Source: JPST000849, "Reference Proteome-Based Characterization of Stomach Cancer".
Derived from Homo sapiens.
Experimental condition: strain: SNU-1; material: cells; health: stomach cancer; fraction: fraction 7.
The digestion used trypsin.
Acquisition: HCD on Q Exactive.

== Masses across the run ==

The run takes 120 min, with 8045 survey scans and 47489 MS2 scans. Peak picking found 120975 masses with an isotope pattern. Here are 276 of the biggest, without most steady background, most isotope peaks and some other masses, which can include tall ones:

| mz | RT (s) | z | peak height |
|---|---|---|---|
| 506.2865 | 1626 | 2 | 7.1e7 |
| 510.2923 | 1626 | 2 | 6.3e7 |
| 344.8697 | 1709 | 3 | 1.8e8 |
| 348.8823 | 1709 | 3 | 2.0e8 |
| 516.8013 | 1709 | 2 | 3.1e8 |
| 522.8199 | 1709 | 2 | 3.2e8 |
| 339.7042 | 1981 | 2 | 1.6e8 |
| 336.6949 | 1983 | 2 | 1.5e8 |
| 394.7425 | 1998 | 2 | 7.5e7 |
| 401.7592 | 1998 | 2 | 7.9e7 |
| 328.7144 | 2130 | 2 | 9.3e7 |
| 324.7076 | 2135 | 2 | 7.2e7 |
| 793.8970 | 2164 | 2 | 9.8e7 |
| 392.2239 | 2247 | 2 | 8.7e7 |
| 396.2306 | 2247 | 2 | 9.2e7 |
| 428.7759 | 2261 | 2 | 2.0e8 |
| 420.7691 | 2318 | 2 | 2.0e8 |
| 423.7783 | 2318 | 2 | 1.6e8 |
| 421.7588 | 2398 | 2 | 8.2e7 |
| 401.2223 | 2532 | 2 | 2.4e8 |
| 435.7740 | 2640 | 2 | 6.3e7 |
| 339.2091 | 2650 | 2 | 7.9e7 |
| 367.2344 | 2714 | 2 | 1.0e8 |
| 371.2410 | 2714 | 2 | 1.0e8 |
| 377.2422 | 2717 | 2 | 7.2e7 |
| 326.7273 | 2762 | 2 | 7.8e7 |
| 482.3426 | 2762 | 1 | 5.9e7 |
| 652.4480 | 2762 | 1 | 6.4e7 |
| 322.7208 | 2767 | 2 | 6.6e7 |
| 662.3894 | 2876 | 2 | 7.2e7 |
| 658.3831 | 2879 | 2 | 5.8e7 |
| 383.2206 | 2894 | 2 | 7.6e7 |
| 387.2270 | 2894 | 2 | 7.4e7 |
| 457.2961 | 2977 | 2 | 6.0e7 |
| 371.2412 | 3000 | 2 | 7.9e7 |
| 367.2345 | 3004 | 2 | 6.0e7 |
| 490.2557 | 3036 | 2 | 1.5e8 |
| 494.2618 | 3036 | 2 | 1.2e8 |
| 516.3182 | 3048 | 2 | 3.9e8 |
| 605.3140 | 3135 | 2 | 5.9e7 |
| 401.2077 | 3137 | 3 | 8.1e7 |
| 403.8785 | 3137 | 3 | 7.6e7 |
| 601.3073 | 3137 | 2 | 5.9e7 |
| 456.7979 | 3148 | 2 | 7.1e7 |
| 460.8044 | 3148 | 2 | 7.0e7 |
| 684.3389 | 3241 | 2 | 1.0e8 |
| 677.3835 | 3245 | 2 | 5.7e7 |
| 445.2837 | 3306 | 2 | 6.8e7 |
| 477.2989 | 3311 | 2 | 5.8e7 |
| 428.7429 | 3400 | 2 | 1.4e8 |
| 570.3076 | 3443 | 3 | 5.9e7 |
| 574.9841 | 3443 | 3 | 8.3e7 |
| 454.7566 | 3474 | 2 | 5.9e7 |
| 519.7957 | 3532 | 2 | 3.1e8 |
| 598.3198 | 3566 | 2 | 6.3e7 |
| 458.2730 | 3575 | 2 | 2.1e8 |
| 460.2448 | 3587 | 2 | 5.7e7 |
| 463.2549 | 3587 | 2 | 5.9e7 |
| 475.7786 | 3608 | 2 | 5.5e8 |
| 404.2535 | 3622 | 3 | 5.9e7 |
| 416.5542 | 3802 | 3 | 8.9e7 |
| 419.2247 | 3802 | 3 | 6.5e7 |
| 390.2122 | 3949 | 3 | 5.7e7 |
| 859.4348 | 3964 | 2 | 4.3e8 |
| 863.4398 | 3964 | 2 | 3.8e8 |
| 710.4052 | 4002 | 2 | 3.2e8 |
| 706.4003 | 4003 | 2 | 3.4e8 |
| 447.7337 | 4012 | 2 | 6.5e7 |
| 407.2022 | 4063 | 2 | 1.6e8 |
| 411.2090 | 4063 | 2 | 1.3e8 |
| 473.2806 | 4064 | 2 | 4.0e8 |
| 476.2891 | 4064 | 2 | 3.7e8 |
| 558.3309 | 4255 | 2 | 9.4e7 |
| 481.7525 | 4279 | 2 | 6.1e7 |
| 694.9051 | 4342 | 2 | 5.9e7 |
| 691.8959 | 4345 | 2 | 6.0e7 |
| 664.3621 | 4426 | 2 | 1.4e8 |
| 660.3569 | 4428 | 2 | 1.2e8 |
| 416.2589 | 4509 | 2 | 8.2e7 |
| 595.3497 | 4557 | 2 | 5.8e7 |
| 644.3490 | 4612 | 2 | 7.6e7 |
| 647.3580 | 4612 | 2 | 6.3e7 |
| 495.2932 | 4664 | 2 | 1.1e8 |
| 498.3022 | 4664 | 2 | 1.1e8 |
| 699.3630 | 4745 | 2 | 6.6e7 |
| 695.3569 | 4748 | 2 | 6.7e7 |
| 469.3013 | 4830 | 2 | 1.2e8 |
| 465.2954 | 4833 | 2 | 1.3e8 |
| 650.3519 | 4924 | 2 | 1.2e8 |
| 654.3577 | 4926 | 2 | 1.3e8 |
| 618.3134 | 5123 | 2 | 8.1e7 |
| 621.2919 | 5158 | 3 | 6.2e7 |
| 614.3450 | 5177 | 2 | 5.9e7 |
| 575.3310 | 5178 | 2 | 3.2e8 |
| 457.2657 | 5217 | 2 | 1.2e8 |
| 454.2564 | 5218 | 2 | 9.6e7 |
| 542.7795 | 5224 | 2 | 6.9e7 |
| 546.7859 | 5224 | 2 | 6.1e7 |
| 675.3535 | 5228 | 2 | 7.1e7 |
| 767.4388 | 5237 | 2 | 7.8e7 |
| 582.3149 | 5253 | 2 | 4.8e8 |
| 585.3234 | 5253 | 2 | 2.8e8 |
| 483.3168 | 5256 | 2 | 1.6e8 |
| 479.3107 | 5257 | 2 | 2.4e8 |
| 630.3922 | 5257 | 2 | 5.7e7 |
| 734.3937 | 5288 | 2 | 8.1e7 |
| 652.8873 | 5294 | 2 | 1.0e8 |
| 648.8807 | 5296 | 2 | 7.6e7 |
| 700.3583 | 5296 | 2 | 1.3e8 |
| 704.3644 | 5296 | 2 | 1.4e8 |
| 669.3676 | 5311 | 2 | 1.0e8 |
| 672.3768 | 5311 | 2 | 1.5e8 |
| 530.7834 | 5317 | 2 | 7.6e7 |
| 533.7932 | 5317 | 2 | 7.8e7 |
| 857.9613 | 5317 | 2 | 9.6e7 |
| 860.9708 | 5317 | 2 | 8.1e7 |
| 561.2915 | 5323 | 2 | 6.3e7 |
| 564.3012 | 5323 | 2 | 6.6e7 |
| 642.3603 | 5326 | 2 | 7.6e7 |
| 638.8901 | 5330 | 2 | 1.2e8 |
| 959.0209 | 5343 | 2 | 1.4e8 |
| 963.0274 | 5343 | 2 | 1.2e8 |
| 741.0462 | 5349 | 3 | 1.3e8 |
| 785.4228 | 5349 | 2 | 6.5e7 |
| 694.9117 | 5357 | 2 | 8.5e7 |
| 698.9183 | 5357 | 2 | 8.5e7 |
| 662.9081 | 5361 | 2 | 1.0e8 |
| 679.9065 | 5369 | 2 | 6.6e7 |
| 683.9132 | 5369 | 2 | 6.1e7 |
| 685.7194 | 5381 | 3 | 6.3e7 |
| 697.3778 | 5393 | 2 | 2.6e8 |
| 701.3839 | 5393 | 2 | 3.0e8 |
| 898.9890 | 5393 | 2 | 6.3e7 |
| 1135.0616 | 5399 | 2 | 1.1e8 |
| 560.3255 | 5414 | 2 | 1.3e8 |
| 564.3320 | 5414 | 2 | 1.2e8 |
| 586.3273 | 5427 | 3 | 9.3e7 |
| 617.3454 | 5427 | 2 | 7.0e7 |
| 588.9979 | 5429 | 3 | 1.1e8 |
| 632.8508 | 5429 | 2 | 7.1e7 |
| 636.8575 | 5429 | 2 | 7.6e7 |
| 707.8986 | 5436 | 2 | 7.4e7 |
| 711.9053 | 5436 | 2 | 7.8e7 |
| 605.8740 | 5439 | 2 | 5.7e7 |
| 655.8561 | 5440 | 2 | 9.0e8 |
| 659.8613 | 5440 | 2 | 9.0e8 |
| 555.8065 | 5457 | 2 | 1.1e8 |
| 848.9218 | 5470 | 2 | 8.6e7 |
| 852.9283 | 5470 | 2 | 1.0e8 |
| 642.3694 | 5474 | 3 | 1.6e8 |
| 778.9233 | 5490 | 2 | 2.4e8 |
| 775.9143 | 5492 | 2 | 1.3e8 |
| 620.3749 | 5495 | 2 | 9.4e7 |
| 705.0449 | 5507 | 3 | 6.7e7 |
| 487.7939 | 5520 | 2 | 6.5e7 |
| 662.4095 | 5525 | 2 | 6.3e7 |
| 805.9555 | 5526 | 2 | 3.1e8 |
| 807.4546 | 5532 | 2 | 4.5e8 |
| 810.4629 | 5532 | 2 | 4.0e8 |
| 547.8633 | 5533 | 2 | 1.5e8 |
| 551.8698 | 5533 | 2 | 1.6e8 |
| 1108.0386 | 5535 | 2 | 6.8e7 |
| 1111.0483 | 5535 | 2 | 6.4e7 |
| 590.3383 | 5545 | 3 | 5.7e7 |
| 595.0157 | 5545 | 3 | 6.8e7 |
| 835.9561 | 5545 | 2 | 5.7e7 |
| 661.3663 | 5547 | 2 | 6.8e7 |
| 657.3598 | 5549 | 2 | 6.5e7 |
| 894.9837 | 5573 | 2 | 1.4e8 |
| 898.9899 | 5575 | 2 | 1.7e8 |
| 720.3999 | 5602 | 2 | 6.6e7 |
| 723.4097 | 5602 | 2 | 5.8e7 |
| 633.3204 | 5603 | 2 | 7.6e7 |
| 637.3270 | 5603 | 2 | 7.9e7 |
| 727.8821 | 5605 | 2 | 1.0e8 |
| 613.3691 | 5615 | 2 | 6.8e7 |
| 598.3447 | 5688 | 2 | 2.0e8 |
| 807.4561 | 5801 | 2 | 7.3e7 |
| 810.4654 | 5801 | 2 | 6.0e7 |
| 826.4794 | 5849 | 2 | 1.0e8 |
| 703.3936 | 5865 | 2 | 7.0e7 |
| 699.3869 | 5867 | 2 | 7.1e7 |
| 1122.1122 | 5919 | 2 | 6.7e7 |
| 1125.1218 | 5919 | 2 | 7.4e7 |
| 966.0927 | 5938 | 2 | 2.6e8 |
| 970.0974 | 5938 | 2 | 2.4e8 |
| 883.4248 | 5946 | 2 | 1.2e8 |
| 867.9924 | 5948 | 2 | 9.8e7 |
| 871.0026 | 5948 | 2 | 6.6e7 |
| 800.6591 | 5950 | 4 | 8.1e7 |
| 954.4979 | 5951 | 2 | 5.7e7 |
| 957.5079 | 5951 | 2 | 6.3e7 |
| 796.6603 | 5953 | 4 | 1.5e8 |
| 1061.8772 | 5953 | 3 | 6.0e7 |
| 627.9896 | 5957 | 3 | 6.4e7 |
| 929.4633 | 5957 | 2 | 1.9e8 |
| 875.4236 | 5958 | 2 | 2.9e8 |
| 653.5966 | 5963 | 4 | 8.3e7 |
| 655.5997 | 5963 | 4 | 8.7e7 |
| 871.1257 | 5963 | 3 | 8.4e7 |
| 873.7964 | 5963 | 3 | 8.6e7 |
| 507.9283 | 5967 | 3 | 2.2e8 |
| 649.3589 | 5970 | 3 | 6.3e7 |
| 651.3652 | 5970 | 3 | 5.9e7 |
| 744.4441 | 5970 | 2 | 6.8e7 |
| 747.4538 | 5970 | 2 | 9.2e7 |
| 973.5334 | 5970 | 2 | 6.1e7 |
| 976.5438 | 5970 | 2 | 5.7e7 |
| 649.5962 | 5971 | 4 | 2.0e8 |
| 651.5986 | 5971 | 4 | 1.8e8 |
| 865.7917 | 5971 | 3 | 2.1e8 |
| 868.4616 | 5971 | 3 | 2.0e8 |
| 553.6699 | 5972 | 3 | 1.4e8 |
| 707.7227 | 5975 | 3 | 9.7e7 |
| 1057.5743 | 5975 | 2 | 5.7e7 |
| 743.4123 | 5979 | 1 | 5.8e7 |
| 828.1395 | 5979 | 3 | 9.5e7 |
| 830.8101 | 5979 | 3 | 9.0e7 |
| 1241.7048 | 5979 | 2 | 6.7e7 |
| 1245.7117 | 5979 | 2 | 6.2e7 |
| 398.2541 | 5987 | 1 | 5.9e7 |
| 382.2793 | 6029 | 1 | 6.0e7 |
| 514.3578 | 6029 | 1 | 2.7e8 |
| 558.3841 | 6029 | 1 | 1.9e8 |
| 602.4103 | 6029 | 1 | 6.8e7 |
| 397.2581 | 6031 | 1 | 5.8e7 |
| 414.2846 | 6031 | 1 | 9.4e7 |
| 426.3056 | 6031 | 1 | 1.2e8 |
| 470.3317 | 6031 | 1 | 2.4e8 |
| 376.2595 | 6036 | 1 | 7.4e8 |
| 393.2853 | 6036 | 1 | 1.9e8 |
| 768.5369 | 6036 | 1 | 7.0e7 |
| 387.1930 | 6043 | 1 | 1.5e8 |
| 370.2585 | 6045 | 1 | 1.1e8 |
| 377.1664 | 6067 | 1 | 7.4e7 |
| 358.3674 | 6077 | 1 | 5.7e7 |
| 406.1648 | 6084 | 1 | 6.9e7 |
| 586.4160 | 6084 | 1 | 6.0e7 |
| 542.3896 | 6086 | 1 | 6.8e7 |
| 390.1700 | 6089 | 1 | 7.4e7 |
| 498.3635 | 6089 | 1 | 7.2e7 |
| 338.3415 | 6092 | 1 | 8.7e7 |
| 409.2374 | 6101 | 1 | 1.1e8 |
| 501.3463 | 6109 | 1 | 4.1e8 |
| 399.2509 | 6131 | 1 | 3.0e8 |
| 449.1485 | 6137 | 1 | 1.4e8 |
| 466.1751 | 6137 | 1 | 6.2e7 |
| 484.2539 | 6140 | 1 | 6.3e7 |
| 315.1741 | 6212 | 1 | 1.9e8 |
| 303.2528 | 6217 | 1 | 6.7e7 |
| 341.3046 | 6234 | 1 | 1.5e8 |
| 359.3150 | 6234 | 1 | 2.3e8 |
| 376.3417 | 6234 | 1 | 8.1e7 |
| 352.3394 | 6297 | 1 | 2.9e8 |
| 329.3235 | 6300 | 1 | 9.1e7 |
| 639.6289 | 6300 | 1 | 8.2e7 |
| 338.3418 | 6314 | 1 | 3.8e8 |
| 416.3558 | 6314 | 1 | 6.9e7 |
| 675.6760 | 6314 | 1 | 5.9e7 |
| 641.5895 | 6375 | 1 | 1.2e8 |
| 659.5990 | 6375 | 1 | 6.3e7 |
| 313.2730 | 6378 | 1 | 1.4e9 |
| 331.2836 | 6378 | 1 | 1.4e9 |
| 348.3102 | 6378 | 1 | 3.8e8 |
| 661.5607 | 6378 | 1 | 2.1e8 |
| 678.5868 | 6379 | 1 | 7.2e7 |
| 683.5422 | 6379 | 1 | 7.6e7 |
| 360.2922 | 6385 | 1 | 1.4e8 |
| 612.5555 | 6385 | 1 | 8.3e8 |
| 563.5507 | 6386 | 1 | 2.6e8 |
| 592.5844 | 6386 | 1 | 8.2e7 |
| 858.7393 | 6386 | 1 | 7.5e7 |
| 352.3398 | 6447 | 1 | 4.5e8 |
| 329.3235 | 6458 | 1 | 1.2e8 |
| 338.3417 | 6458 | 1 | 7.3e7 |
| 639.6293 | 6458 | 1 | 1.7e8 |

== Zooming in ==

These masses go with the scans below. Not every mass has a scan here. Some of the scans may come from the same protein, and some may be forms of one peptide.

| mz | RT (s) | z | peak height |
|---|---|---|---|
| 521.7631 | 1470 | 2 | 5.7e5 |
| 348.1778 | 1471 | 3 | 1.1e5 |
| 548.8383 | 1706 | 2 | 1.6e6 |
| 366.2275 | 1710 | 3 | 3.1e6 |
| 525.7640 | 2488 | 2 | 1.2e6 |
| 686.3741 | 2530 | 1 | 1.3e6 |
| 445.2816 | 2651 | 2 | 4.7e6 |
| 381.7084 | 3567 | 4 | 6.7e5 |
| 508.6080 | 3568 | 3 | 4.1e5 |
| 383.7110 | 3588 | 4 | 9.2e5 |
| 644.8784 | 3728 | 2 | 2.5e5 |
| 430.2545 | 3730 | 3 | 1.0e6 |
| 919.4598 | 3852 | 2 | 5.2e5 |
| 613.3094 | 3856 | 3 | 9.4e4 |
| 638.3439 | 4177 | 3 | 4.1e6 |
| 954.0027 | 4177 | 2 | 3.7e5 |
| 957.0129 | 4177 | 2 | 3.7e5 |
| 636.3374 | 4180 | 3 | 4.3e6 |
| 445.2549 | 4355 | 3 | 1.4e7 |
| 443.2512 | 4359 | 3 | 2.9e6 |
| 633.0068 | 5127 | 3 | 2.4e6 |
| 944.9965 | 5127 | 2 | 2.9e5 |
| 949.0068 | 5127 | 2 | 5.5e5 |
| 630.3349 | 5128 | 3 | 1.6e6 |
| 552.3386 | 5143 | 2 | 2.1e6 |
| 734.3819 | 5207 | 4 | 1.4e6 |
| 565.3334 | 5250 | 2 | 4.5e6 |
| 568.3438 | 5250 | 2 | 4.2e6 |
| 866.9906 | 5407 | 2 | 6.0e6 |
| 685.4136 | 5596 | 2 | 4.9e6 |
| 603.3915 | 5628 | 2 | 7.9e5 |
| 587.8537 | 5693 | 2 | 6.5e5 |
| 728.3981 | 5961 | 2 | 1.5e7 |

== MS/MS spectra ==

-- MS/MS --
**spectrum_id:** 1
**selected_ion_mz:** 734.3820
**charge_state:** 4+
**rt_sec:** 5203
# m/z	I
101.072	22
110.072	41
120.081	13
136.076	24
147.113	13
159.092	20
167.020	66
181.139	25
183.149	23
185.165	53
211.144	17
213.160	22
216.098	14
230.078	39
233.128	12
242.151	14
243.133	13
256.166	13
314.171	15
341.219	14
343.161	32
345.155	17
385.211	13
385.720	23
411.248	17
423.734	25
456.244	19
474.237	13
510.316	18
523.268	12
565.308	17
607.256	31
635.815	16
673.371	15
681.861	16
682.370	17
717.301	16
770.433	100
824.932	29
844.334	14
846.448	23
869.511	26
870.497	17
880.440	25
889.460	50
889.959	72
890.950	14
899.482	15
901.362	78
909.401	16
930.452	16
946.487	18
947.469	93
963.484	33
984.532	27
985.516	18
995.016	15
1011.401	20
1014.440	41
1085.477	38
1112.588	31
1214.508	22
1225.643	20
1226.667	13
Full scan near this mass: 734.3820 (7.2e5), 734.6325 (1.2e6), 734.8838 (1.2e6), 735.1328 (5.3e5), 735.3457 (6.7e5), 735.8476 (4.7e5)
Assigned peaks: 181.139 y(1) +R(+6.02), 411.248 y(3) +MV, 510.316 y(4) +V, 770.433 y(6) +PY, 385.720 y(6)(2+), 984.532 y(8) +DV, 1112.588 y(9) +Q, 824.932 y(14)(2+), 889.460 y(15)(2+) +E, 213.160 b(2) +VI, 341.219 b(3) +Q, 947.469 b(10), 474.237 b(10)(2+), 880.440 y(15)-18(2+), 985.516 y(17)-18(2+), 930.452 b(10)-17, 185.165 a(2), 183.149 int PL-28, 211.144 int PL, 242.151 int IQ, 243.133 int LE, 343.161 int QDV, 456.244 int LQDV, 101.072 imm Q, 110.072 imm H, 136.076 imm Y, 889.959 y(15)(2+) iso1
Best match: VIQPHGGGSNPLEGTQHLQDVPYVMVR(+6.02)
Certainty: 0.99
Competing matches: none close

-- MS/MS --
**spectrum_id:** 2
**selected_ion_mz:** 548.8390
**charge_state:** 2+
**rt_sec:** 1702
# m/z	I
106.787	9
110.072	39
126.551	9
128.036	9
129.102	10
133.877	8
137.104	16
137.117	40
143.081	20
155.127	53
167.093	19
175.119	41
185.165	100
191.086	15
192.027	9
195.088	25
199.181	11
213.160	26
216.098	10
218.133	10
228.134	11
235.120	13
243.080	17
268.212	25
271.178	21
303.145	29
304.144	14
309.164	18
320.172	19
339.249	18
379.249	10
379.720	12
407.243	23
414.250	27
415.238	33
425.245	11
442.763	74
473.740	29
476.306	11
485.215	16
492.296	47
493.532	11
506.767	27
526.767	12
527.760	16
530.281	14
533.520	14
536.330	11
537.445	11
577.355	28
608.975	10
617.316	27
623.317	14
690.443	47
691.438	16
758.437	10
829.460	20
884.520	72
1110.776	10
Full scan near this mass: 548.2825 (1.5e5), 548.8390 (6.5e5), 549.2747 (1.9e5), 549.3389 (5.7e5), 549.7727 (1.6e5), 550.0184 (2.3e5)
Assigned peaks: 155.127 y(1) +K(+8.01), 268.212 y(2) +L, 339.249 y(3) +A, 476.306 y(4) +H, 577.355 y(5) +T, 690.443 y(6) +L, 414.250 y(7)(2+) +H, 884.520 y(8) +G, 442.763 y(8)(2+), 492.296 y(9)(2+) +V, 213.160 b(2) +IV, 407.243 b(4) +GH, 758.437 b(7) +LTH, 379.720 b(7)(2+), 829.460 b(8) +A, 415.238 b(8)(2+), 137.117 y(1)-18, 185.165 a(2), 379.249 a(4), 167.093 int GH-28, 195.088 int GH, 110.072 imm H
Best match: IVGHLTHALK(+8.01)
Certainty: 0.99
Competing matches: none close

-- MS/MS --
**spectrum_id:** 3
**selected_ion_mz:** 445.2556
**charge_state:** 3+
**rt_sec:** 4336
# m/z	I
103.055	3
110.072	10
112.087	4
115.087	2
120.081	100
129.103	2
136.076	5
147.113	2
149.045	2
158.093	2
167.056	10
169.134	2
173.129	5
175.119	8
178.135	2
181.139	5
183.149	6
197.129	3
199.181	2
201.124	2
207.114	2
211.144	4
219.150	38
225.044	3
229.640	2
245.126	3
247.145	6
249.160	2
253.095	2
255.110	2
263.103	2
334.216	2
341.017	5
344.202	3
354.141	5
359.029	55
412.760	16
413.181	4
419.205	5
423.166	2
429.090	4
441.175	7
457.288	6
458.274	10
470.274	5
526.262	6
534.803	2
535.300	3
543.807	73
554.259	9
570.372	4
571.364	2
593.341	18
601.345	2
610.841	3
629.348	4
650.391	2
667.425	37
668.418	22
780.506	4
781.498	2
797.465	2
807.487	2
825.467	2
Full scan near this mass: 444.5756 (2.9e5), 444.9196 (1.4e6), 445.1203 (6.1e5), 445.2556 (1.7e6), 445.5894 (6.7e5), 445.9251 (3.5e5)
Assigned peaks: 181.139 y(1) +R(+6.02), 344.202 y(2) +Y, 457.288 y(3) +L, 570.372 y(4) +I, 667.425 y(5) +P, 334.216 y(5)(2+), 780.506 y(6) +I, 610.841 y(10)(2+), 201.124 b(2) +LS, 554.259 b(5) +TDH, 173.129 a(2), 526.262 a(5), 110.072 imm H, 136.076 imm Y
Best match: LSTDHIPILYR(+6.02)
Certainty: 0.95
Competing matches: none close

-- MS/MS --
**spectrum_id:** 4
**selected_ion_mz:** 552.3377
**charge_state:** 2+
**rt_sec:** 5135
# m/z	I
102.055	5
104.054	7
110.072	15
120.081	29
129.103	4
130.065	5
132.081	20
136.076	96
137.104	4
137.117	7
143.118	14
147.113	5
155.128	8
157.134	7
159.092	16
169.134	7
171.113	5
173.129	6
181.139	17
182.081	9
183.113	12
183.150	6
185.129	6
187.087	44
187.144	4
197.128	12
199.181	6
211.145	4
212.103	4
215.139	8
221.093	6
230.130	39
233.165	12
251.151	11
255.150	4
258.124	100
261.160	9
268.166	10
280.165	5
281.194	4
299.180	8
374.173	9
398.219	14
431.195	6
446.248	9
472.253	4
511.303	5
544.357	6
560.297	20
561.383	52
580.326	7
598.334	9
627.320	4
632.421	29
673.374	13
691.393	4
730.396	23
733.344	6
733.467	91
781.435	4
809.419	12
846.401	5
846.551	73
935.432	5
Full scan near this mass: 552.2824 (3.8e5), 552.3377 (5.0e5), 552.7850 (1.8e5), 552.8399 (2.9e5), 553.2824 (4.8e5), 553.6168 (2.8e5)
Assigned peaks: 181.139 y(1) +R(+6.02), 561.383 y(5), 281.194 y(5)(2+), 632.421 y(6) +A, 733.467 y(7) +T, 846.551 y(8) +I, 258.124 b(2) +AW, 472.253 b(4) +IT, 544.357 y(5)-17, 230.130 a(2), 143.118 int VA-28, 157.134 int AL-28, 169.134 int PV-28, 171.113 int VA, 185.129 int AL, 187.144 int IT-28, 197.128 int PV, 215.139 int IT, 268.166 int APV, 159.092 imm W
Best match: AWITAPVALR(+6.02)
Certainty: 0.99
Competing matches: none close

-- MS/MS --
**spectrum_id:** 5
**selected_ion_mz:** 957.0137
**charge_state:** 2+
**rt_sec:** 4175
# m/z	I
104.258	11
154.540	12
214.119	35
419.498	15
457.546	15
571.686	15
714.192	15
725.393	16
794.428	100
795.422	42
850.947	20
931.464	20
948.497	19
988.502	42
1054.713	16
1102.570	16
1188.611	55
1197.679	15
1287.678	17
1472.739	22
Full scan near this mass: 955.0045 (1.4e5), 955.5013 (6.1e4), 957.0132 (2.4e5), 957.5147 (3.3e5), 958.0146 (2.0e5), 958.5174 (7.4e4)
Assigned peaks: 794.428 y(8), 988.502 y(10) +GH, 1188.611 y(12) +SL, 1287.678 y(13) +V, 214.119 b(2) +VN, 725.393 b(8), 1102.570 b(12)-17, 948.497 parent-17(2+)
Best match: VNINGGAVSLGHPIGMSGAR(+6.02)
Certainty: 0.90
Competing matches: none close

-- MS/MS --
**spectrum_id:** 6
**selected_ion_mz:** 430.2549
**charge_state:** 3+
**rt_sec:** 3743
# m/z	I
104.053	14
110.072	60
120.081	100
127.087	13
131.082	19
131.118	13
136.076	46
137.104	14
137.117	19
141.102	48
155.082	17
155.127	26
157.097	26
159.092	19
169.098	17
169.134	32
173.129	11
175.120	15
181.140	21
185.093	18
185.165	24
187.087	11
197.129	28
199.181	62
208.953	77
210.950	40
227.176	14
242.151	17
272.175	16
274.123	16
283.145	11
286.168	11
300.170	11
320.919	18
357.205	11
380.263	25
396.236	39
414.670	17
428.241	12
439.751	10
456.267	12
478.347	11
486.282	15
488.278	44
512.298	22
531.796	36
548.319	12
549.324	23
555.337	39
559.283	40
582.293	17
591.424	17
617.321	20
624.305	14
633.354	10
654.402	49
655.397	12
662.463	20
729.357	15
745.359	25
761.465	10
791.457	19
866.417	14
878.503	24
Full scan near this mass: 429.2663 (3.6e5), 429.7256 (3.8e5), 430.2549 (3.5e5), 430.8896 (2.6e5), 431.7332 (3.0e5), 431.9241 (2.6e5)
Assigned peaks: 181.140 y(1) +R(+6.02), 456.267 y(3) +QF, 555.337 y(4) +V, 654.402 y(5) +V, 791.457 y(6) +H, 396.236 y(6)(2+), 878.503 y(7) +S, 439.751 y(7)(2+), 488.278 y(8)(2+) +P, 531.796 y(9)(2+) +S, 227.176 b(2) +LL, 199.181 a(2), 110.072 imm H, 120.081 imm F
Best match: LLSPSHVVQFR(+6.02)
Certainty: 0.99
Competing matches: none close

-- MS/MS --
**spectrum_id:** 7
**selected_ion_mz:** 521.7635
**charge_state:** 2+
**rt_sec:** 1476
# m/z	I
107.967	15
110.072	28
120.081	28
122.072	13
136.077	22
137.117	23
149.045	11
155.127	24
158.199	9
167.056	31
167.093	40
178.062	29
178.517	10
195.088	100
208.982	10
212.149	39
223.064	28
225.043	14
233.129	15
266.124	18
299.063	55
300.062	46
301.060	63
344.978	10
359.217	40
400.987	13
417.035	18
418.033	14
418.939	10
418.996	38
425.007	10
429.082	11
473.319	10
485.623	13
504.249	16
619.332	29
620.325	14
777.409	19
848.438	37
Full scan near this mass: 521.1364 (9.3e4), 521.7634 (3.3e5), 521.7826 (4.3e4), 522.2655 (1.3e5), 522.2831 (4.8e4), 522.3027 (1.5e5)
Assigned peaks: 155.127 y(1) +K(+8.01), 212.149 y(2) +G, 359.217 y(3) +F, 619.332 y(5) +PY, 777.409 y(7) +SA, 848.438 y(8) +A, 195.088 b(2) +GH, 266.124 b(3) +A, 137.117 y(1)-18, 167.093 a(2), 110.072 imm H, 120.081 imm F, 136.077 imm Y
Best match: GHASAPYFGK(+8.01)
Certainty: 0.99
Competing matches: none close

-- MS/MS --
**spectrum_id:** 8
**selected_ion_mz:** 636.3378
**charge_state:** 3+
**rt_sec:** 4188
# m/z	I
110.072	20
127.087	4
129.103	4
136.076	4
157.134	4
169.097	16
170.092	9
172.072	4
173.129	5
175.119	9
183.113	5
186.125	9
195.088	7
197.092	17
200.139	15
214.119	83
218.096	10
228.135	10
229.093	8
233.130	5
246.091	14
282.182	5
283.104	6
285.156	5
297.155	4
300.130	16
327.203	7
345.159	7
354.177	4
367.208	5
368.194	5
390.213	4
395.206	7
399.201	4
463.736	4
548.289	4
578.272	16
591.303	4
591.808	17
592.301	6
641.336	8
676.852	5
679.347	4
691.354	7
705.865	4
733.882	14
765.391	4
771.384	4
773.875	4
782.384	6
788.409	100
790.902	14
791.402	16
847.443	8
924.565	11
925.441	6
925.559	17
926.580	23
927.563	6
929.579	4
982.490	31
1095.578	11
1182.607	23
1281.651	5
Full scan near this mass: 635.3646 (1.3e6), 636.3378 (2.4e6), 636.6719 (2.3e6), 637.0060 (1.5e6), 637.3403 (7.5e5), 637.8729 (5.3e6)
Against scan 5, the neutral mass is about 6.02 Da lighter. The peaks in common include that scan's b(2). Shifted by that mass: scan 5's y(8) to 788.409, y(10) to 982.490, y(12) to 1182.607.
Assigned peaks: 175.119 y(1) +R, 390.213 y(4) +SGA, 578.272 y(6) +GM, 691.354 y(7) +I, 788.409 y(8) +P, 982.490 y(10) +GH, 1095.578 y(11) +L, 548.289 y(11)(2+), 1182.607 y(12) +S, 591.808 y(12)(2+), 641.336 y(13)(2+) +V, 733.882 y(16)(2+) +GGA, 790.902 y(17)(2+) +N, 847.443 y(18)(2+) +I, 214.119 b(2) +VN, 327.203 b(3) +I, 771.384 y(8)-17, 782.384 y(17)-17(2+), 197.092 b(2)-17, 186.125 a(2), 172.072 int NG, 195.088 int GH, 200.139 int NI-28, 228.135 int NI, 229.093 int NGG, 285.156 int ING, 300.130 int NGGA, 395.206 int SLGH, 399.201 int NING, 110.072 imm H, 791.402 y(17)(2+) iso1
Best match: VNINGGAVSLGHPIGMSGAR
Certainty: 0.99
Competing matches: none close

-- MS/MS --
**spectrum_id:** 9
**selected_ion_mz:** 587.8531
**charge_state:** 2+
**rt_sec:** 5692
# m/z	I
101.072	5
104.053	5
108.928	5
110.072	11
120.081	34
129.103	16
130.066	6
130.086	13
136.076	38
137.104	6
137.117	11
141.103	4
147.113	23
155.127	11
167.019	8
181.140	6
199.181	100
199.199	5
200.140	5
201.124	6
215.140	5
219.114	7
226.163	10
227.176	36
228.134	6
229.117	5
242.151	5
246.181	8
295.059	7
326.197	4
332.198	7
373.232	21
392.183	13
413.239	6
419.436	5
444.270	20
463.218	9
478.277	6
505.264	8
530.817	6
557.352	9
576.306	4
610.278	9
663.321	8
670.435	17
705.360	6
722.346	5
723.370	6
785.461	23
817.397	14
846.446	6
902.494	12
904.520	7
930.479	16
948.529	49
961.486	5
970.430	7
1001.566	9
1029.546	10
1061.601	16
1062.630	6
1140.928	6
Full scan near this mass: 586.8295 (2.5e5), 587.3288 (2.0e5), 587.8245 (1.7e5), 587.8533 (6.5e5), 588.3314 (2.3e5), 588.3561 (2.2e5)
Assigned peaks: 155.127 y(1) +K(+8.01), 226.163 y(2) +A, 373.232 y(3) +F, 444.270 y(4) +A, 557.352 y(5) +L, 670.435 y(6) +I, 785.461 y(7) +D, 948.529 y(8) +Y, 1061.601 y(9) +L, 227.176 b(2) +IL, 505.264 b(4) +YD, 137.117 y(1)-18, 199.181 a(2), 201.124 int DI-28, 219.114 int AF, 229.117 int DI, 332.198 int LAF, 392.183 int LYD, 413.239 int DILA, 120.081 imm F, 136.076 imm Y
Best match: ILYDILAFAK(+8.01)
Certainty: 0.99
Competing matches: none close

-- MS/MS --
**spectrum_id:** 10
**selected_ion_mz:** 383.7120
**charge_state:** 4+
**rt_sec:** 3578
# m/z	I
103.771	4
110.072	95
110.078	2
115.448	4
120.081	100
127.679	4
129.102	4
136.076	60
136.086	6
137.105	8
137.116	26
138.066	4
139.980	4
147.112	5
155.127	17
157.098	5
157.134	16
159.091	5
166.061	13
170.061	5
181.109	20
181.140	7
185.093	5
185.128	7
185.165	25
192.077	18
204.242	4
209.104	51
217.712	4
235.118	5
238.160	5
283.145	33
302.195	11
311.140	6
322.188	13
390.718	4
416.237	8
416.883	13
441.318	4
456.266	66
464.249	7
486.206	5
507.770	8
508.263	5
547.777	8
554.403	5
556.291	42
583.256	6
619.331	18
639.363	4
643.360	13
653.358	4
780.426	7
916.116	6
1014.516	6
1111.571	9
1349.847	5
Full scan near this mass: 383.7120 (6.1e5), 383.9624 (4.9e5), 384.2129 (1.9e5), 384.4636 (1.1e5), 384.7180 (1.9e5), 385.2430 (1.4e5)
Assigned peaks: 155.127 y(1) +K(+8.01), 302.195 y(2) +F, 416.237 y(3) +N, 643.360 y(5) +NI, 322.188 y(5)(2+), 780.426 y(6) +H, 390.718 y(6)(2+), 464.249 y(7)(2+) +F, 1014.516 y(8) +S, 507.770 y(8)(2+), 1111.571 y(9) +P, 556.291 y(9)(2+), 416.883 y(10)(3+) +H, 137.116 y(1)-18, 547.777 y(9)-17(2+), 185.165 a(2), 157.098 int PS-28, 157.134 int IA-28, 181.109 int AH-28, 185.093 int PS, 185.128 int IA, 209.104 int AH, 235.118 int HP, 486.206 int SFHN, 110.072 imm H, 120.081 imm F
Best match: VIAHPSFHNINFK(+8.01)
Certainty: 0.99
Competing matches: none close

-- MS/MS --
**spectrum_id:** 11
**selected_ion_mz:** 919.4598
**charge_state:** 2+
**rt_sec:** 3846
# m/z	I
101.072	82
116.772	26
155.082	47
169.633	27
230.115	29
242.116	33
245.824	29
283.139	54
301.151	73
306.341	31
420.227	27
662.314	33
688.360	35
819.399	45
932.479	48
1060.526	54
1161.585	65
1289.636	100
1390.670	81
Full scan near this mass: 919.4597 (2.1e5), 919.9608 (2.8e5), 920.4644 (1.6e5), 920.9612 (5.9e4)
Assigned peaks: 688.360 y(6), 819.399 y(7) +M, 932.479 y(8) +I, 1060.526 y(10) +GA, 1161.585 y(11) +T, 1289.636 y(13) +GA, 1390.670 y(14) +T, 301.151 b(3) +ATQ, 155.082 b(2)-18, 283.139 b(3)-18, 101.072 imm Q
Best match: ATQFTGATGAIMTTETTK(+8.01)
Certainty: 0.90
Competing matches: none close

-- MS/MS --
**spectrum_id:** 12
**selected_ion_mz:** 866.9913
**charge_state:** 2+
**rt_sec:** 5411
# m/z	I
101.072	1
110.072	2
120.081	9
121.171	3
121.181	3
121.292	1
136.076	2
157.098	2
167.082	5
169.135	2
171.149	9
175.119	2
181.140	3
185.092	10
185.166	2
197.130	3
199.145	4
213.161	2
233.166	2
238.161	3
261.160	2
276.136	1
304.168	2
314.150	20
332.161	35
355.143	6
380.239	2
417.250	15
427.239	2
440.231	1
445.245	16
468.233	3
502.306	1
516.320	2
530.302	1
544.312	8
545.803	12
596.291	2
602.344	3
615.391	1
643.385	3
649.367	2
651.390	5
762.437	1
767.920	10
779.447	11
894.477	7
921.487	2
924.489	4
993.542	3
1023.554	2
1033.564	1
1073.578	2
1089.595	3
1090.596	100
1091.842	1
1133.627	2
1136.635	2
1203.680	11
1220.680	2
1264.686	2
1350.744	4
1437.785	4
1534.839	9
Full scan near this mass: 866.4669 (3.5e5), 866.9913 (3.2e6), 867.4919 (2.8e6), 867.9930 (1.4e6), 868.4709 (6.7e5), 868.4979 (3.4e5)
Assigned peaks: 181.140 y(1) +R(+6.02), 238.161 y(2) +G, 651.390 y(7), 779.447 y(8) +Q, 894.477 y(9) +D, 993.542 y(10) +V, 1090.596 y(11) +P, 545.803 y(11)(2+), 1203.680 y(12) +L, 602.344 y(12)(2+), 1350.744 y(13) +F, 1437.785 y(14) +S, 1534.839 y(15) +P, 767.920 y(15)(2+), 199.145 b(2) +VV, 530.302 b(5) +PSF, 643.385 b(6) +L, 1073.578 y(11)-17, 171.149 a(2), 502.306 a(5), 615.391 a(6), 157.098 int VG, 167.082 int PS-18, 169.135 int VP-28, 185.092 int PS, 185.166 int LV-28, 197.130 int VP, 213.161 int LV, 233.166 int FL-28, 261.160 int FL, 314.150 int PSF-18, 332.161 int PSF, 445.245 int PSFL, 101.072 imm Q, 120.081 imm F
Best match: VVPSFLPVDQGGSLVGR(+6.02)
Certainty: 0.99
Competing matches: none close

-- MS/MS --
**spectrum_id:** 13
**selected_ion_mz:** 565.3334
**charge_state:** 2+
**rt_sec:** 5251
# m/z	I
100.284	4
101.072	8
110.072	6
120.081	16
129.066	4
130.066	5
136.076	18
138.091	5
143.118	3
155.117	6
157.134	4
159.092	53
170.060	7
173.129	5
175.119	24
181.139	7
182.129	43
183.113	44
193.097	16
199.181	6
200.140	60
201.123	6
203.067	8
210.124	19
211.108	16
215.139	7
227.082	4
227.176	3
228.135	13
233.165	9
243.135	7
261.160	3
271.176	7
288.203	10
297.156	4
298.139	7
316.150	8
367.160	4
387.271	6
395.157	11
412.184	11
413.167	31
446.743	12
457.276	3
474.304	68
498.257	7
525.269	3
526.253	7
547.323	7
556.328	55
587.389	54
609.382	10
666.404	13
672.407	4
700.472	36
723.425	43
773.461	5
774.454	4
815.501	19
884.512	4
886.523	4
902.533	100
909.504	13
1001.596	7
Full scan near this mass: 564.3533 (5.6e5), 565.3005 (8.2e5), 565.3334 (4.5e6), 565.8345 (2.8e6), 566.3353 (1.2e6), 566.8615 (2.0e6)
Assigned peaks: 175.119 y(1) +R, 288.203 y(2) +L, 387.271 y(3) +V, 474.304 y(4) +S, 587.389 y(5) +I, 700.472 y(6) +L, 815.501 y(7) +D, 902.533 y(8) +S, 1001.596 y(9) +V, 228.135 b(2) +QV, 271.176 y(2)-17, 457.276 y(4)-17, 210.124 b(2)-18, 211.108 b(2)-17, 297.156 b(3)-18, 298.139 b(3)-17, 412.184 b(4)-18, 413.167 b(4)-17, 525.269 b(5)-18, 526.253 b(5)-17, 101.072 a(1), 200.140 a(2), 556.328 parent-18(2+), 173.129 int IS-28, 183.113 int IS-18, 199.181 int LI-28, 201.123 int IS, 203.067 int SD, 227.176 int LI, 316.150 int SDL
Best match: QVSDLISVLR
Certainty: 0.99
Competing matches: none close

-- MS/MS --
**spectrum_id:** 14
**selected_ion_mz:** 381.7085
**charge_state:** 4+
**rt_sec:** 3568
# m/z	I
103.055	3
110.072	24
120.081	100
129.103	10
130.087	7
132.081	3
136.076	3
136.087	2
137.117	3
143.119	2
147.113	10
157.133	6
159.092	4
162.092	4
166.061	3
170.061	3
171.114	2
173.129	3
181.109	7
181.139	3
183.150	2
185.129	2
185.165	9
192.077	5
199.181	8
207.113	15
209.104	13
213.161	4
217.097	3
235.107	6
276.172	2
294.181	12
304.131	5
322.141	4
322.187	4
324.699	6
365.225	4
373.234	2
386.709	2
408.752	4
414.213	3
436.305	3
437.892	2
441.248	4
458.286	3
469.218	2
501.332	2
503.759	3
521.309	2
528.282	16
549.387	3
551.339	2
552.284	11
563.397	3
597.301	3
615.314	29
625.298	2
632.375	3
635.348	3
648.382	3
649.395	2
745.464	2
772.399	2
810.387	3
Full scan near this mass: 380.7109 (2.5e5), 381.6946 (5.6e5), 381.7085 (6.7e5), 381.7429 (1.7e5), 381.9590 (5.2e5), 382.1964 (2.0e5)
Against scan 10, the neutral mass is about 8.01 Da lighter. Moved by the same mass, divided by the ion's charge: scan 10's y(1) to 147.113, y(2) to 294.181, y(5) to 635.348, y(6)(2+) to 386.709, y(8)(2+) to 503.759.
Assigned peaks: 147.113 y(1) +K, 294.181 y(2) +F, 521.309 y(4) +IN, 635.348 y(5) +N, 386.709 y(6)(2+) +H, 503.759 y(8)(2+) +SF, 552.284 y(9)(2+) +P, 414.213 y(10)(3+) +H, 437.892 y(11)(3+) +A, 213.161 b(2) +VI, 129.103 y(1)-18, 130.087 y(1)-17, 276.172 y(2)-18, 185.165 a(2), 157.133 int IA-28, 181.109 int AH-28, 185.129 int IA, 207.113 int SF-28, 209.104 int AH, 217.097 int SF-18, 235.107 int SF, 322.187 int IAH, 469.218 int HPSF, 110.072 imm H, 120.081 imm F
Best match: VIAHPSFHNINFK
Certainty: 0.99
Competing matches: none close

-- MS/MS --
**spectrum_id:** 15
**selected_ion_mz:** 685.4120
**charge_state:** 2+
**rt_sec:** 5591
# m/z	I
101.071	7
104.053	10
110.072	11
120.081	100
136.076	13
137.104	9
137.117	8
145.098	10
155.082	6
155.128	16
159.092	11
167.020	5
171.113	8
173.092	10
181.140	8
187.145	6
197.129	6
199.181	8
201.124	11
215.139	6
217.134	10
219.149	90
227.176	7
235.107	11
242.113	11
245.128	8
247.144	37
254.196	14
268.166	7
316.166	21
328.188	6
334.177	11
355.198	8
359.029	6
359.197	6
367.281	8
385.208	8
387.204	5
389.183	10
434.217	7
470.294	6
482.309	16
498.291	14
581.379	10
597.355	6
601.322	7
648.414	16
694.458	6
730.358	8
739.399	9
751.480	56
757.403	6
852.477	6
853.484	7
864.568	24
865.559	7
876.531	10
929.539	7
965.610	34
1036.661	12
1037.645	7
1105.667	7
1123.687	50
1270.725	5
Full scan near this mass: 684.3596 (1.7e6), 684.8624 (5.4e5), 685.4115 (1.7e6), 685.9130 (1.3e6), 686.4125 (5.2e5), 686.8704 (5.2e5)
Assigned peaks: 155.128 y(1) +K(+8.01), 254.196 y(2) +V, 367.281 y(3) +I, 482.309 y(4) +D, 581.379 y(5) +V, 694.458 y(6) +L, 751.480 y(7) +G, 864.568 y(8) +L, 965.610 y(9) +T, 1036.661 y(10) +A, 1123.687 y(11) +S, 247.144 b(2) +VF, 334.177 b(3) +S, 137.117 y(1)-18, 1105.667 y(11)-18, 316.166 b(3)-18, 387.204 b(4)-18, 219.149 a(2), 145.098 int AT-28, 155.082 int AT-18, 171.113 int LG, 173.092 int AT, 187.145 int TL-28, 197.129 int TL-18, 215.139 int TL, 235.107 int FS, 328.188 int LVD, 385.208 int GLVD, 120.081 imm F
Best match: VFSATLGLVDIVK(+8.01)
Certainty: 0.99
Competing matches: none close

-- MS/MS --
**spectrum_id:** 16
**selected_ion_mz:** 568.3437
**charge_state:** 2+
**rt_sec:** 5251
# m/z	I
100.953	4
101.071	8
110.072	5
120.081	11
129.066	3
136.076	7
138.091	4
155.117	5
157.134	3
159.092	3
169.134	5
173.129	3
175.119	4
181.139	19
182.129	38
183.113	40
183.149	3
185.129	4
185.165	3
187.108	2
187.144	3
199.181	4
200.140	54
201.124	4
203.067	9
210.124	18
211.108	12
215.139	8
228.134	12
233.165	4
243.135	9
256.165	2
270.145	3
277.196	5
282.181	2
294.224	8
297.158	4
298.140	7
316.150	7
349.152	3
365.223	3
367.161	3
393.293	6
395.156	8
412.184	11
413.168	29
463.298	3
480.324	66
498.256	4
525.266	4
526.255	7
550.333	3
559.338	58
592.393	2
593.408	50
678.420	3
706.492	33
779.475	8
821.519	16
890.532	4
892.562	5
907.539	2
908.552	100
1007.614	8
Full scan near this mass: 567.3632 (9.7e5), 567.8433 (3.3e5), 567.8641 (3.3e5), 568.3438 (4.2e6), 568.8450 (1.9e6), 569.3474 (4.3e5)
Relative to scan 13, this peptide measures about 6.02 Da heavier. The peaks in common include that scan's b(2). Shifted by that mass: that scan's y(1) to 181.139, y(2) to 294.224, y(3) to 393.293, y(4) to 480.324, y(5) to 593.408.
Assigned peaks: 181.139 y(1) +R(+6.02), 294.224 y(2) +L, 393.293 y(3) +V, 480.324 y(4) +S, 593.408 y(5) +I, 706.492 y(6) +L, 821.519 y(7) +D, 908.552 y(8) +S, 1007.614 y(9) +V, 228.134 b(2) +QV, 277.196 y(2)-17, 463.298 y(4)-17, 210.124 b(2)-18, 211.108 b(2)-17, 297.158 b(3)-18, 298.140 b(3)-17, 412.184 b(4)-18, 413.168 b(4)-17, 525.266 b(5)-18, 526.255 b(5)-17, 101.071 a(1), 200.140 a(2), 559.338 parent-18(2+), 173.129 int IS-28, 183.113 int IS-18, 187.108 int VS, 201.124 int IS, 203.067 int SD, 316.150 int SDL
Best match: QVSDLISVLR(+6.02)
Certainty: 0.99
Competing matches: none close

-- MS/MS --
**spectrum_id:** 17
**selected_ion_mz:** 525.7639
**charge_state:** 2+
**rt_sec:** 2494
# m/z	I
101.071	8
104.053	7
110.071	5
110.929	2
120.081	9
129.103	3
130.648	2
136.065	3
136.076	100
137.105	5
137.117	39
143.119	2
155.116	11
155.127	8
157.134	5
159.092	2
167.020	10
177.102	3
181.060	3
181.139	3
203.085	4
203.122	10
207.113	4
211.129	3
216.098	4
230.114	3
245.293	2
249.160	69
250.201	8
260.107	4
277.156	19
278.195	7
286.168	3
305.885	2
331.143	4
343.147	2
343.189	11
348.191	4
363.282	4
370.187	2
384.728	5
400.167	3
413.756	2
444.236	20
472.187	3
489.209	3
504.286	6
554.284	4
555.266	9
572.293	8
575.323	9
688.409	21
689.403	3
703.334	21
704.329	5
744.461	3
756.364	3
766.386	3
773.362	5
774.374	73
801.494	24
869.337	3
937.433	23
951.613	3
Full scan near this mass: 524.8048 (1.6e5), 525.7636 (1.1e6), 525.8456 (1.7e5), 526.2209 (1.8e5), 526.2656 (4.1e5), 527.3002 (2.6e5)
Assigned peaks: 155.127 y(1) +K(+8.01), 286.168 y(2) +M, 343.189 y(3) +G, 444.236 y(4) +T, 572.293 y(5) +Q, 703.334 y(6) +M, 774.374 y(7) +A, 937.433 y(8) +Y, 277.156 b(2) +LY, 348.191 b(3) +A, 137.117 y(1)-18, 554.284 y(5)-18, 555.266 y(5)-17, 756.364 y(7)-18, 249.160 a(2), 203.085 int AM, 230.114 int QT, 260.107 int MQ, 331.143 int AMQ, 101.071 imm Q, 104.053 imm M, 136.076 imm Y
Best match: LYAMQTGMK(+8.01)
Certainty: 0.99
Competing matches: none close

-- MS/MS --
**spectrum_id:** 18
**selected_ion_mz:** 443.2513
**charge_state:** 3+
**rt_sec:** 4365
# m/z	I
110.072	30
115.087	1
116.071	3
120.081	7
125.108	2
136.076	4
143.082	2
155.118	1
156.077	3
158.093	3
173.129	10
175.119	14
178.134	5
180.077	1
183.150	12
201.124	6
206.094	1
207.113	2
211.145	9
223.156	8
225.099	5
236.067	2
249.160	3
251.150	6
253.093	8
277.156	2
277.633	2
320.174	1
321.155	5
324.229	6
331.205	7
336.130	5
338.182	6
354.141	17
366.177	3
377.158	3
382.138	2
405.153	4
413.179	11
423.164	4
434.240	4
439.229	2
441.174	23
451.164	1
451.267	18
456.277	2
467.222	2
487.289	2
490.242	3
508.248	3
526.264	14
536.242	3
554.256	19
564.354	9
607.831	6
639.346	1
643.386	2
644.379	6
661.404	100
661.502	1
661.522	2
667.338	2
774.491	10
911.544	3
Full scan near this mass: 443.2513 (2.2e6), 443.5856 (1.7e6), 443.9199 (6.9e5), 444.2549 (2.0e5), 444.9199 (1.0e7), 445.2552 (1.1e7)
Compared with scan 3, the neutral mass is about 6.01 Da lighter. Recurring here: that scan's b(2) and b(5). Moved by the same mass, divided by the ion's charge: scan 3's y(2) to 338.182, y(3) to 451.267, y(4) to 564.354, y(5) to 661.404, y(5)(2+) to 331.205.
Assigned peaks: 175.119 y(1) +R, 338.182 y(2) +Y, 451.267 y(3) +L, 564.354 y(4) +I, 661.404 y(5) +P, 331.205 y(5)(2+), 774.491 y(6) +I, 911.544 y(7) +H, 456.277 y(7)(2+), 607.831 y(10)(2+) +STD, 201.124 b(2) +LS, 554.256 b(5) +TDH, 277.633 b(5)(2+), 667.338 b(6) +I, 158.093 y(1)-17, 320.174 y(2)-18, 321.155 y(2)-17, 434.240 y(3)-17, 644.379 y(5)-17, 536.242 b(5)-18, 173.129 a(2), 526.264 a(5), 639.346 a(6), 183.150 int IP-28, 211.145 int IP, 223.156 int HI-28, 225.099 int DH-28, 249.160 int LY-28, 251.150 int HI, 253.093 int DH, 277.156 int LY, 324.229 int IPI, 336.130 int TDH-18, 354.141 int TDH, 366.177 int DHI, 441.174 int STDH, 467.222 int TDHI, 487.289 int PILY, 110.072 imm H, 136.076 imm Y
Best match: LSTDHIPILYR
Certainty: 0.99
Competing matches: none close

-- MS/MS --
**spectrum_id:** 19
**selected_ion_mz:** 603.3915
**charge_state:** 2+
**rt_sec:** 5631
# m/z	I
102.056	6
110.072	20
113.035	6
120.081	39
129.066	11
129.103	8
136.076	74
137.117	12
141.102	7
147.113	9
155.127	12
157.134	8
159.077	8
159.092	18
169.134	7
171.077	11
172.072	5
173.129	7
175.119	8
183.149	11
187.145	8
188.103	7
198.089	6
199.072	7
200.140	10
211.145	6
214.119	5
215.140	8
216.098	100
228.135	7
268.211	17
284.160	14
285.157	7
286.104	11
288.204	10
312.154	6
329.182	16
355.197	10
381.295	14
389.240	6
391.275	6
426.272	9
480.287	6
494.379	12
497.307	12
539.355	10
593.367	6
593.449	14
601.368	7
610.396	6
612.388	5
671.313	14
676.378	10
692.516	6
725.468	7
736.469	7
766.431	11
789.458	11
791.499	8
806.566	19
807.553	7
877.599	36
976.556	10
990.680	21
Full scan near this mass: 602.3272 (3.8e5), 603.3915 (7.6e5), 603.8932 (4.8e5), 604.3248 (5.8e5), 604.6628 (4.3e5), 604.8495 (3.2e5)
Assigned peaks: 155.127 y(1) +K(+8.01), 268.211 y(2) +L, 381.295 y(3) +L, 494.379 y(4) +L, 593.449 y(5) +V, 692.516 y(6) +V, 806.566 y(7) +N, 877.599 y(8) +A, 990.680 y(9) +L, 216.098 b(2) +TN, 329.182 b(3) +L, 137.117 y(1)-18, 198.089 b(2)-18, 199.072 b(2)-17, 312.154 b(3)-17, 188.103 a(2), 285.157 int ANV, 426.272 int NVVL
Best match: TNLANVVLLLK(+8.01)
Certainty: 0.99
Competing matches: none close

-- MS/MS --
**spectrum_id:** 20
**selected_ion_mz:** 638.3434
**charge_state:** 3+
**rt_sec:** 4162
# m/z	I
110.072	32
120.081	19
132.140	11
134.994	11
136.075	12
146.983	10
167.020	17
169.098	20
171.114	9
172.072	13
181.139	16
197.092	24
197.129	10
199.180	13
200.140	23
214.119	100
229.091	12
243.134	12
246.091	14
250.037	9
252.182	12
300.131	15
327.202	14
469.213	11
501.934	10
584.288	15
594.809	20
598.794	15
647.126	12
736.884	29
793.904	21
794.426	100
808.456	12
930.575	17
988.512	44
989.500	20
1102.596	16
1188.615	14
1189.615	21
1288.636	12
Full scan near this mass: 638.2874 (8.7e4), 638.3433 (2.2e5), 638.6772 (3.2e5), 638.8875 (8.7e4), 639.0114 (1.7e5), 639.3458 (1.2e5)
The same neutral mass as scan 5, in a different charge state and at about the same time. The peaks in common include that scan's b(2), y(8), y(10) and y(12).
Assigned peaks: 181.139 y(1) +R(+6.02), 584.288 y(6), 794.426 y(8) +PI, 988.512 y(10) +GH, 1188.615 y(12) +SL, 594.809 y(12)(2+), 736.884 y(16)(2+), 793.904 y(17)(2+) +N, 214.119 b(2) +VN, 327.202 b(3) +I, 197.092 b(2)-17, 171.114 int AV, 172.072 int NG, 229.091 int NGG, 300.131 int NGGA, 110.072 imm H
Best match: VNINGGAVSLGHPIGMSGAR(+6.02)
Certainty: 0.90
Competing matches: none close

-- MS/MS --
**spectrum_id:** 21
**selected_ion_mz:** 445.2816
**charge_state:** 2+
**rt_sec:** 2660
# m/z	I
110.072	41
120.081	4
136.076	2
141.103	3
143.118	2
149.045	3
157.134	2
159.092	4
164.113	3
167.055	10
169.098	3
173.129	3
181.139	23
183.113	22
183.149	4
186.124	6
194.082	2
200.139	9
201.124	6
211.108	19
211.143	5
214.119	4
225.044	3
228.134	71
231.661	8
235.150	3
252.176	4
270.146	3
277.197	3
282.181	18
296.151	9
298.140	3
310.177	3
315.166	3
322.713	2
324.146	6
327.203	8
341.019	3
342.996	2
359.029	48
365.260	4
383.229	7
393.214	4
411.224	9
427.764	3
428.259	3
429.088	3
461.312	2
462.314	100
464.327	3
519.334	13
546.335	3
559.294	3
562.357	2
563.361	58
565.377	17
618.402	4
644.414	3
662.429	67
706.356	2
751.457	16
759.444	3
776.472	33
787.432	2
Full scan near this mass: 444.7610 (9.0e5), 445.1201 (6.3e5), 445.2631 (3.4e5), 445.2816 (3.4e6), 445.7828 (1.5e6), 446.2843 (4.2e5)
Assigned peaks: 181.139 y(1) +R(+6.02), 252.176 y(2) +A, 365.260 y(3) +L, 462.314 y(4) +P, 231.661 y(4)(2+), 563.361 y(5) +T, 282.181 y(5)(2+), 662.429 y(6) +V, 776.472 y(7) +N, 228.134 b(2) +LN, 327.203 b(3) +V, 164.113 y(1)-17, 235.150 y(2)-17, 546.335 y(5)-17, 644.414 y(6)-18, 322.713 y(6)-18(2+), 759.444 y(7)-17, 211.108 b(2)-17, 310.177 b(3)-17, 411.224 b(4)-17, 200.139 a(2), 173.129 int VT-28, 183.113 int VT-18, 183.149 int PL-28, 186.124 int NV-28, 201.124 int VT, 211.143 int PL, 214.119 int NV, 315.166 int NVT, 383.229 int TPLA
Best match: LNVTPLAR(+6.02)
Certainty: 0.99
Competing matches: none close

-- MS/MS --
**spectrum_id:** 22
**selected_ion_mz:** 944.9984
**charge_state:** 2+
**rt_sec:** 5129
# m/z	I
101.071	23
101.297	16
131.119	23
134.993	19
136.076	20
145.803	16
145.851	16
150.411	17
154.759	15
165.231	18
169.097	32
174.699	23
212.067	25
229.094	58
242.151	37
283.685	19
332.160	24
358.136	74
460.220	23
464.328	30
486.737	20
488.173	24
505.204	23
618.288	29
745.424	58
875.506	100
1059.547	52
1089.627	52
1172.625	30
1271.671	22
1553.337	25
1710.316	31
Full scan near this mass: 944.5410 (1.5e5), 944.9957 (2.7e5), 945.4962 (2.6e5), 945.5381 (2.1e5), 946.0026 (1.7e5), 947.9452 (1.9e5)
Assigned peaks: 1059.547 y(9), 1172.625 y(10) +I, 229.094 b(2) +NN, 358.136 b(3) +E, 505.204 b(4) +F, 618.288 b(5) +I, 212.067 b(2)-17, 488.173 b(4)-17, 136.076 imm Y
Best match: NNEFIVIHNGIITNYK
Certainty: 0.90
Competing matches: none close

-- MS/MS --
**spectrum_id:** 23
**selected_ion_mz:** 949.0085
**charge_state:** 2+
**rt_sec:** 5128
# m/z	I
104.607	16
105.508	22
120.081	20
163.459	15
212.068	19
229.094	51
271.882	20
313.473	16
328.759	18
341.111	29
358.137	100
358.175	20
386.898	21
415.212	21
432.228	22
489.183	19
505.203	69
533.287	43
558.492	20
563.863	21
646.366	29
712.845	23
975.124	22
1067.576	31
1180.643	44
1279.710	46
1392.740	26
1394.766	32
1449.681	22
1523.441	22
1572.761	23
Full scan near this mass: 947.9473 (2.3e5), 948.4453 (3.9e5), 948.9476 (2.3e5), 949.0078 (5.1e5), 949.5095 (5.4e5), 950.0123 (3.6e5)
Against scan 22, the neutral mass is about 8.02 Da heavier. Shared peaks include scan 22's b(2), b(3) and b(4). Shifted by that mass: that scan's y(9) to 1067.576, y(10) to 1180.643.
Assigned peaks: 432.228 y(3) +NYK(+8.01), 533.287 y(4) +T, 646.366 y(5) +I, 1067.576 y(9), 1180.643 y(10) +I, 1279.710 y(11) +V, 229.094 b(2) +NN, 358.137 b(3) +E, 505.203 b(4) +F, 415.212 y(3)-17, 212.068 b(2)-17, 341.111 b(3)-17, 120.081 imm F
Best match: NNEFIVIHNGIITNYK(+8.01)
Certainty: 0.99
Competing matches: none close

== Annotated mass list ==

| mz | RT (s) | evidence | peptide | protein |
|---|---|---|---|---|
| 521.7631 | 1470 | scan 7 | GHASAPYFGK(+8.01) | NDUFAF2 |
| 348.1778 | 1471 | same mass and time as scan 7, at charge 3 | GHASAPYFGK(+8.01) | NDUFAF2 |
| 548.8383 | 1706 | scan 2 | IVGHLTHALK(+8.01) | ACAT1 |
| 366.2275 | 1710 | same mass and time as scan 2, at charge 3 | IVGHLTHALK(+8.01) | ACAT1 |
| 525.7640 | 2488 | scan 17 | LYAMQTGMK(+8.01) | VTA1 |
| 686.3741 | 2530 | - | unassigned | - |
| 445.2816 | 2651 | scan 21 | LNVTPLAR(+6.02) | ACAT1 |
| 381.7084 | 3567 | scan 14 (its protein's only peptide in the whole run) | VIAHPSFHNINFK | SUPT6H (rests on one peptide) |
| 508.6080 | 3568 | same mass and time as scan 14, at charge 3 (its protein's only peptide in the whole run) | VIAHPSFHNINFK | SUPT6H (rests on one peptide) |
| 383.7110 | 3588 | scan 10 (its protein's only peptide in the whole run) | VIAHPSFHNINFK(+8.01) | SUPT6H (rests on one peptide) |
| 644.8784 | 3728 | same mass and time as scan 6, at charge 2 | LLSPSHVVQFR(+6.02) | NOL9 |
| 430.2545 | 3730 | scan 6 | LLSPSHVVQFR(+6.02) | NOL9 |
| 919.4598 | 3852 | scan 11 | ATQFTGATGAIMTTETTK(+8.01) | DSG2 |
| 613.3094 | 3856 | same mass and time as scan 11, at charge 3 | ATQFTGATGAIMTTETTK(+8.01) | DSG2 |
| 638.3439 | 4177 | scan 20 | VNINGGAVSLGHPIGMSGAR(+6.02) | ACAT1 |
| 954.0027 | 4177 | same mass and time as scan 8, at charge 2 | VNINGGAVSLGHPIGMSGAR | ACAT1 |
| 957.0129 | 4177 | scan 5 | VNINGGAVSLGHPIGMSGAR(+6.02) | ACAT1 |
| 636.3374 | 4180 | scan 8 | VNINGGAVSLGHPIGMSGAR | ACAT1 |
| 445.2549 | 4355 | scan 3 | LSTDHIPILYR(+6.02) | GFPT1 |
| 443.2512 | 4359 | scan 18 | LSTDHIPILYR | GFPT1 |
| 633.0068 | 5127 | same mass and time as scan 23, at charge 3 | NNEFIVIHNGIITNYK(+8.01) | GFPT1 |
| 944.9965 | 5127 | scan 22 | NNEFIVIHNGIITNYK | GFPT1 |
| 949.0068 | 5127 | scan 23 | NNEFIVIHNGIITNYK(+8.01) | GFPT1 |
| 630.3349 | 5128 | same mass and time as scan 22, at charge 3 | NNEFIVIHNGIITNYK | GFPT1 |
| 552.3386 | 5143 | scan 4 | AWITAPVALR(+6.02) | DSG2 |
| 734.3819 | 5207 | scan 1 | VIQPHGGGSNPLEGTQHLQDVPYVMVR(+6.02) | DSG2 |
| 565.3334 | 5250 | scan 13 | QVSDLISVLR | DDX5 |
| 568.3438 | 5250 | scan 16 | QVSDLISVLR(+6.02) | DDX5 |
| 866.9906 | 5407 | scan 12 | VVPSFLPVDQGGSLVGR(+6.02) | DSG2 |
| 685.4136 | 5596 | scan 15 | VFSATLGLVDIVK(+8.01) | PARP1 |
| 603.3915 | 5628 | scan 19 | TNLANVVLLLK(+8.01) | DHX38 |
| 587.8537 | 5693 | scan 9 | ILYDILAFAK(+8.01) | DNAJC10 |
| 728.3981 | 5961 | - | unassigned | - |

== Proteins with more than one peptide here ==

- Scans 1, 4, 11 and 12: 4 peptides of Desmoglein-2 (DSG2, Q14126). These scans cover residues 50-59, 668-684, 729-746 and 991-1017 of its 1118 residues.
- Scans 2, 5, 8, 20 and 21: 3 peptides of Acetyl-CoA acetyltransferase, mitochondrial (ACAT1, P24752). These scans cover residues 304-311 and 374-403 of its 427 residues.
- Scans 3, 18, 22 and 23: 2 peptides of Glutamine--fructose-6-phosphate aminotransferase [isomerizing] 1 (GFPT1, Q06210). These scans cover residues 115-130 and 217-227 of its 699 residues.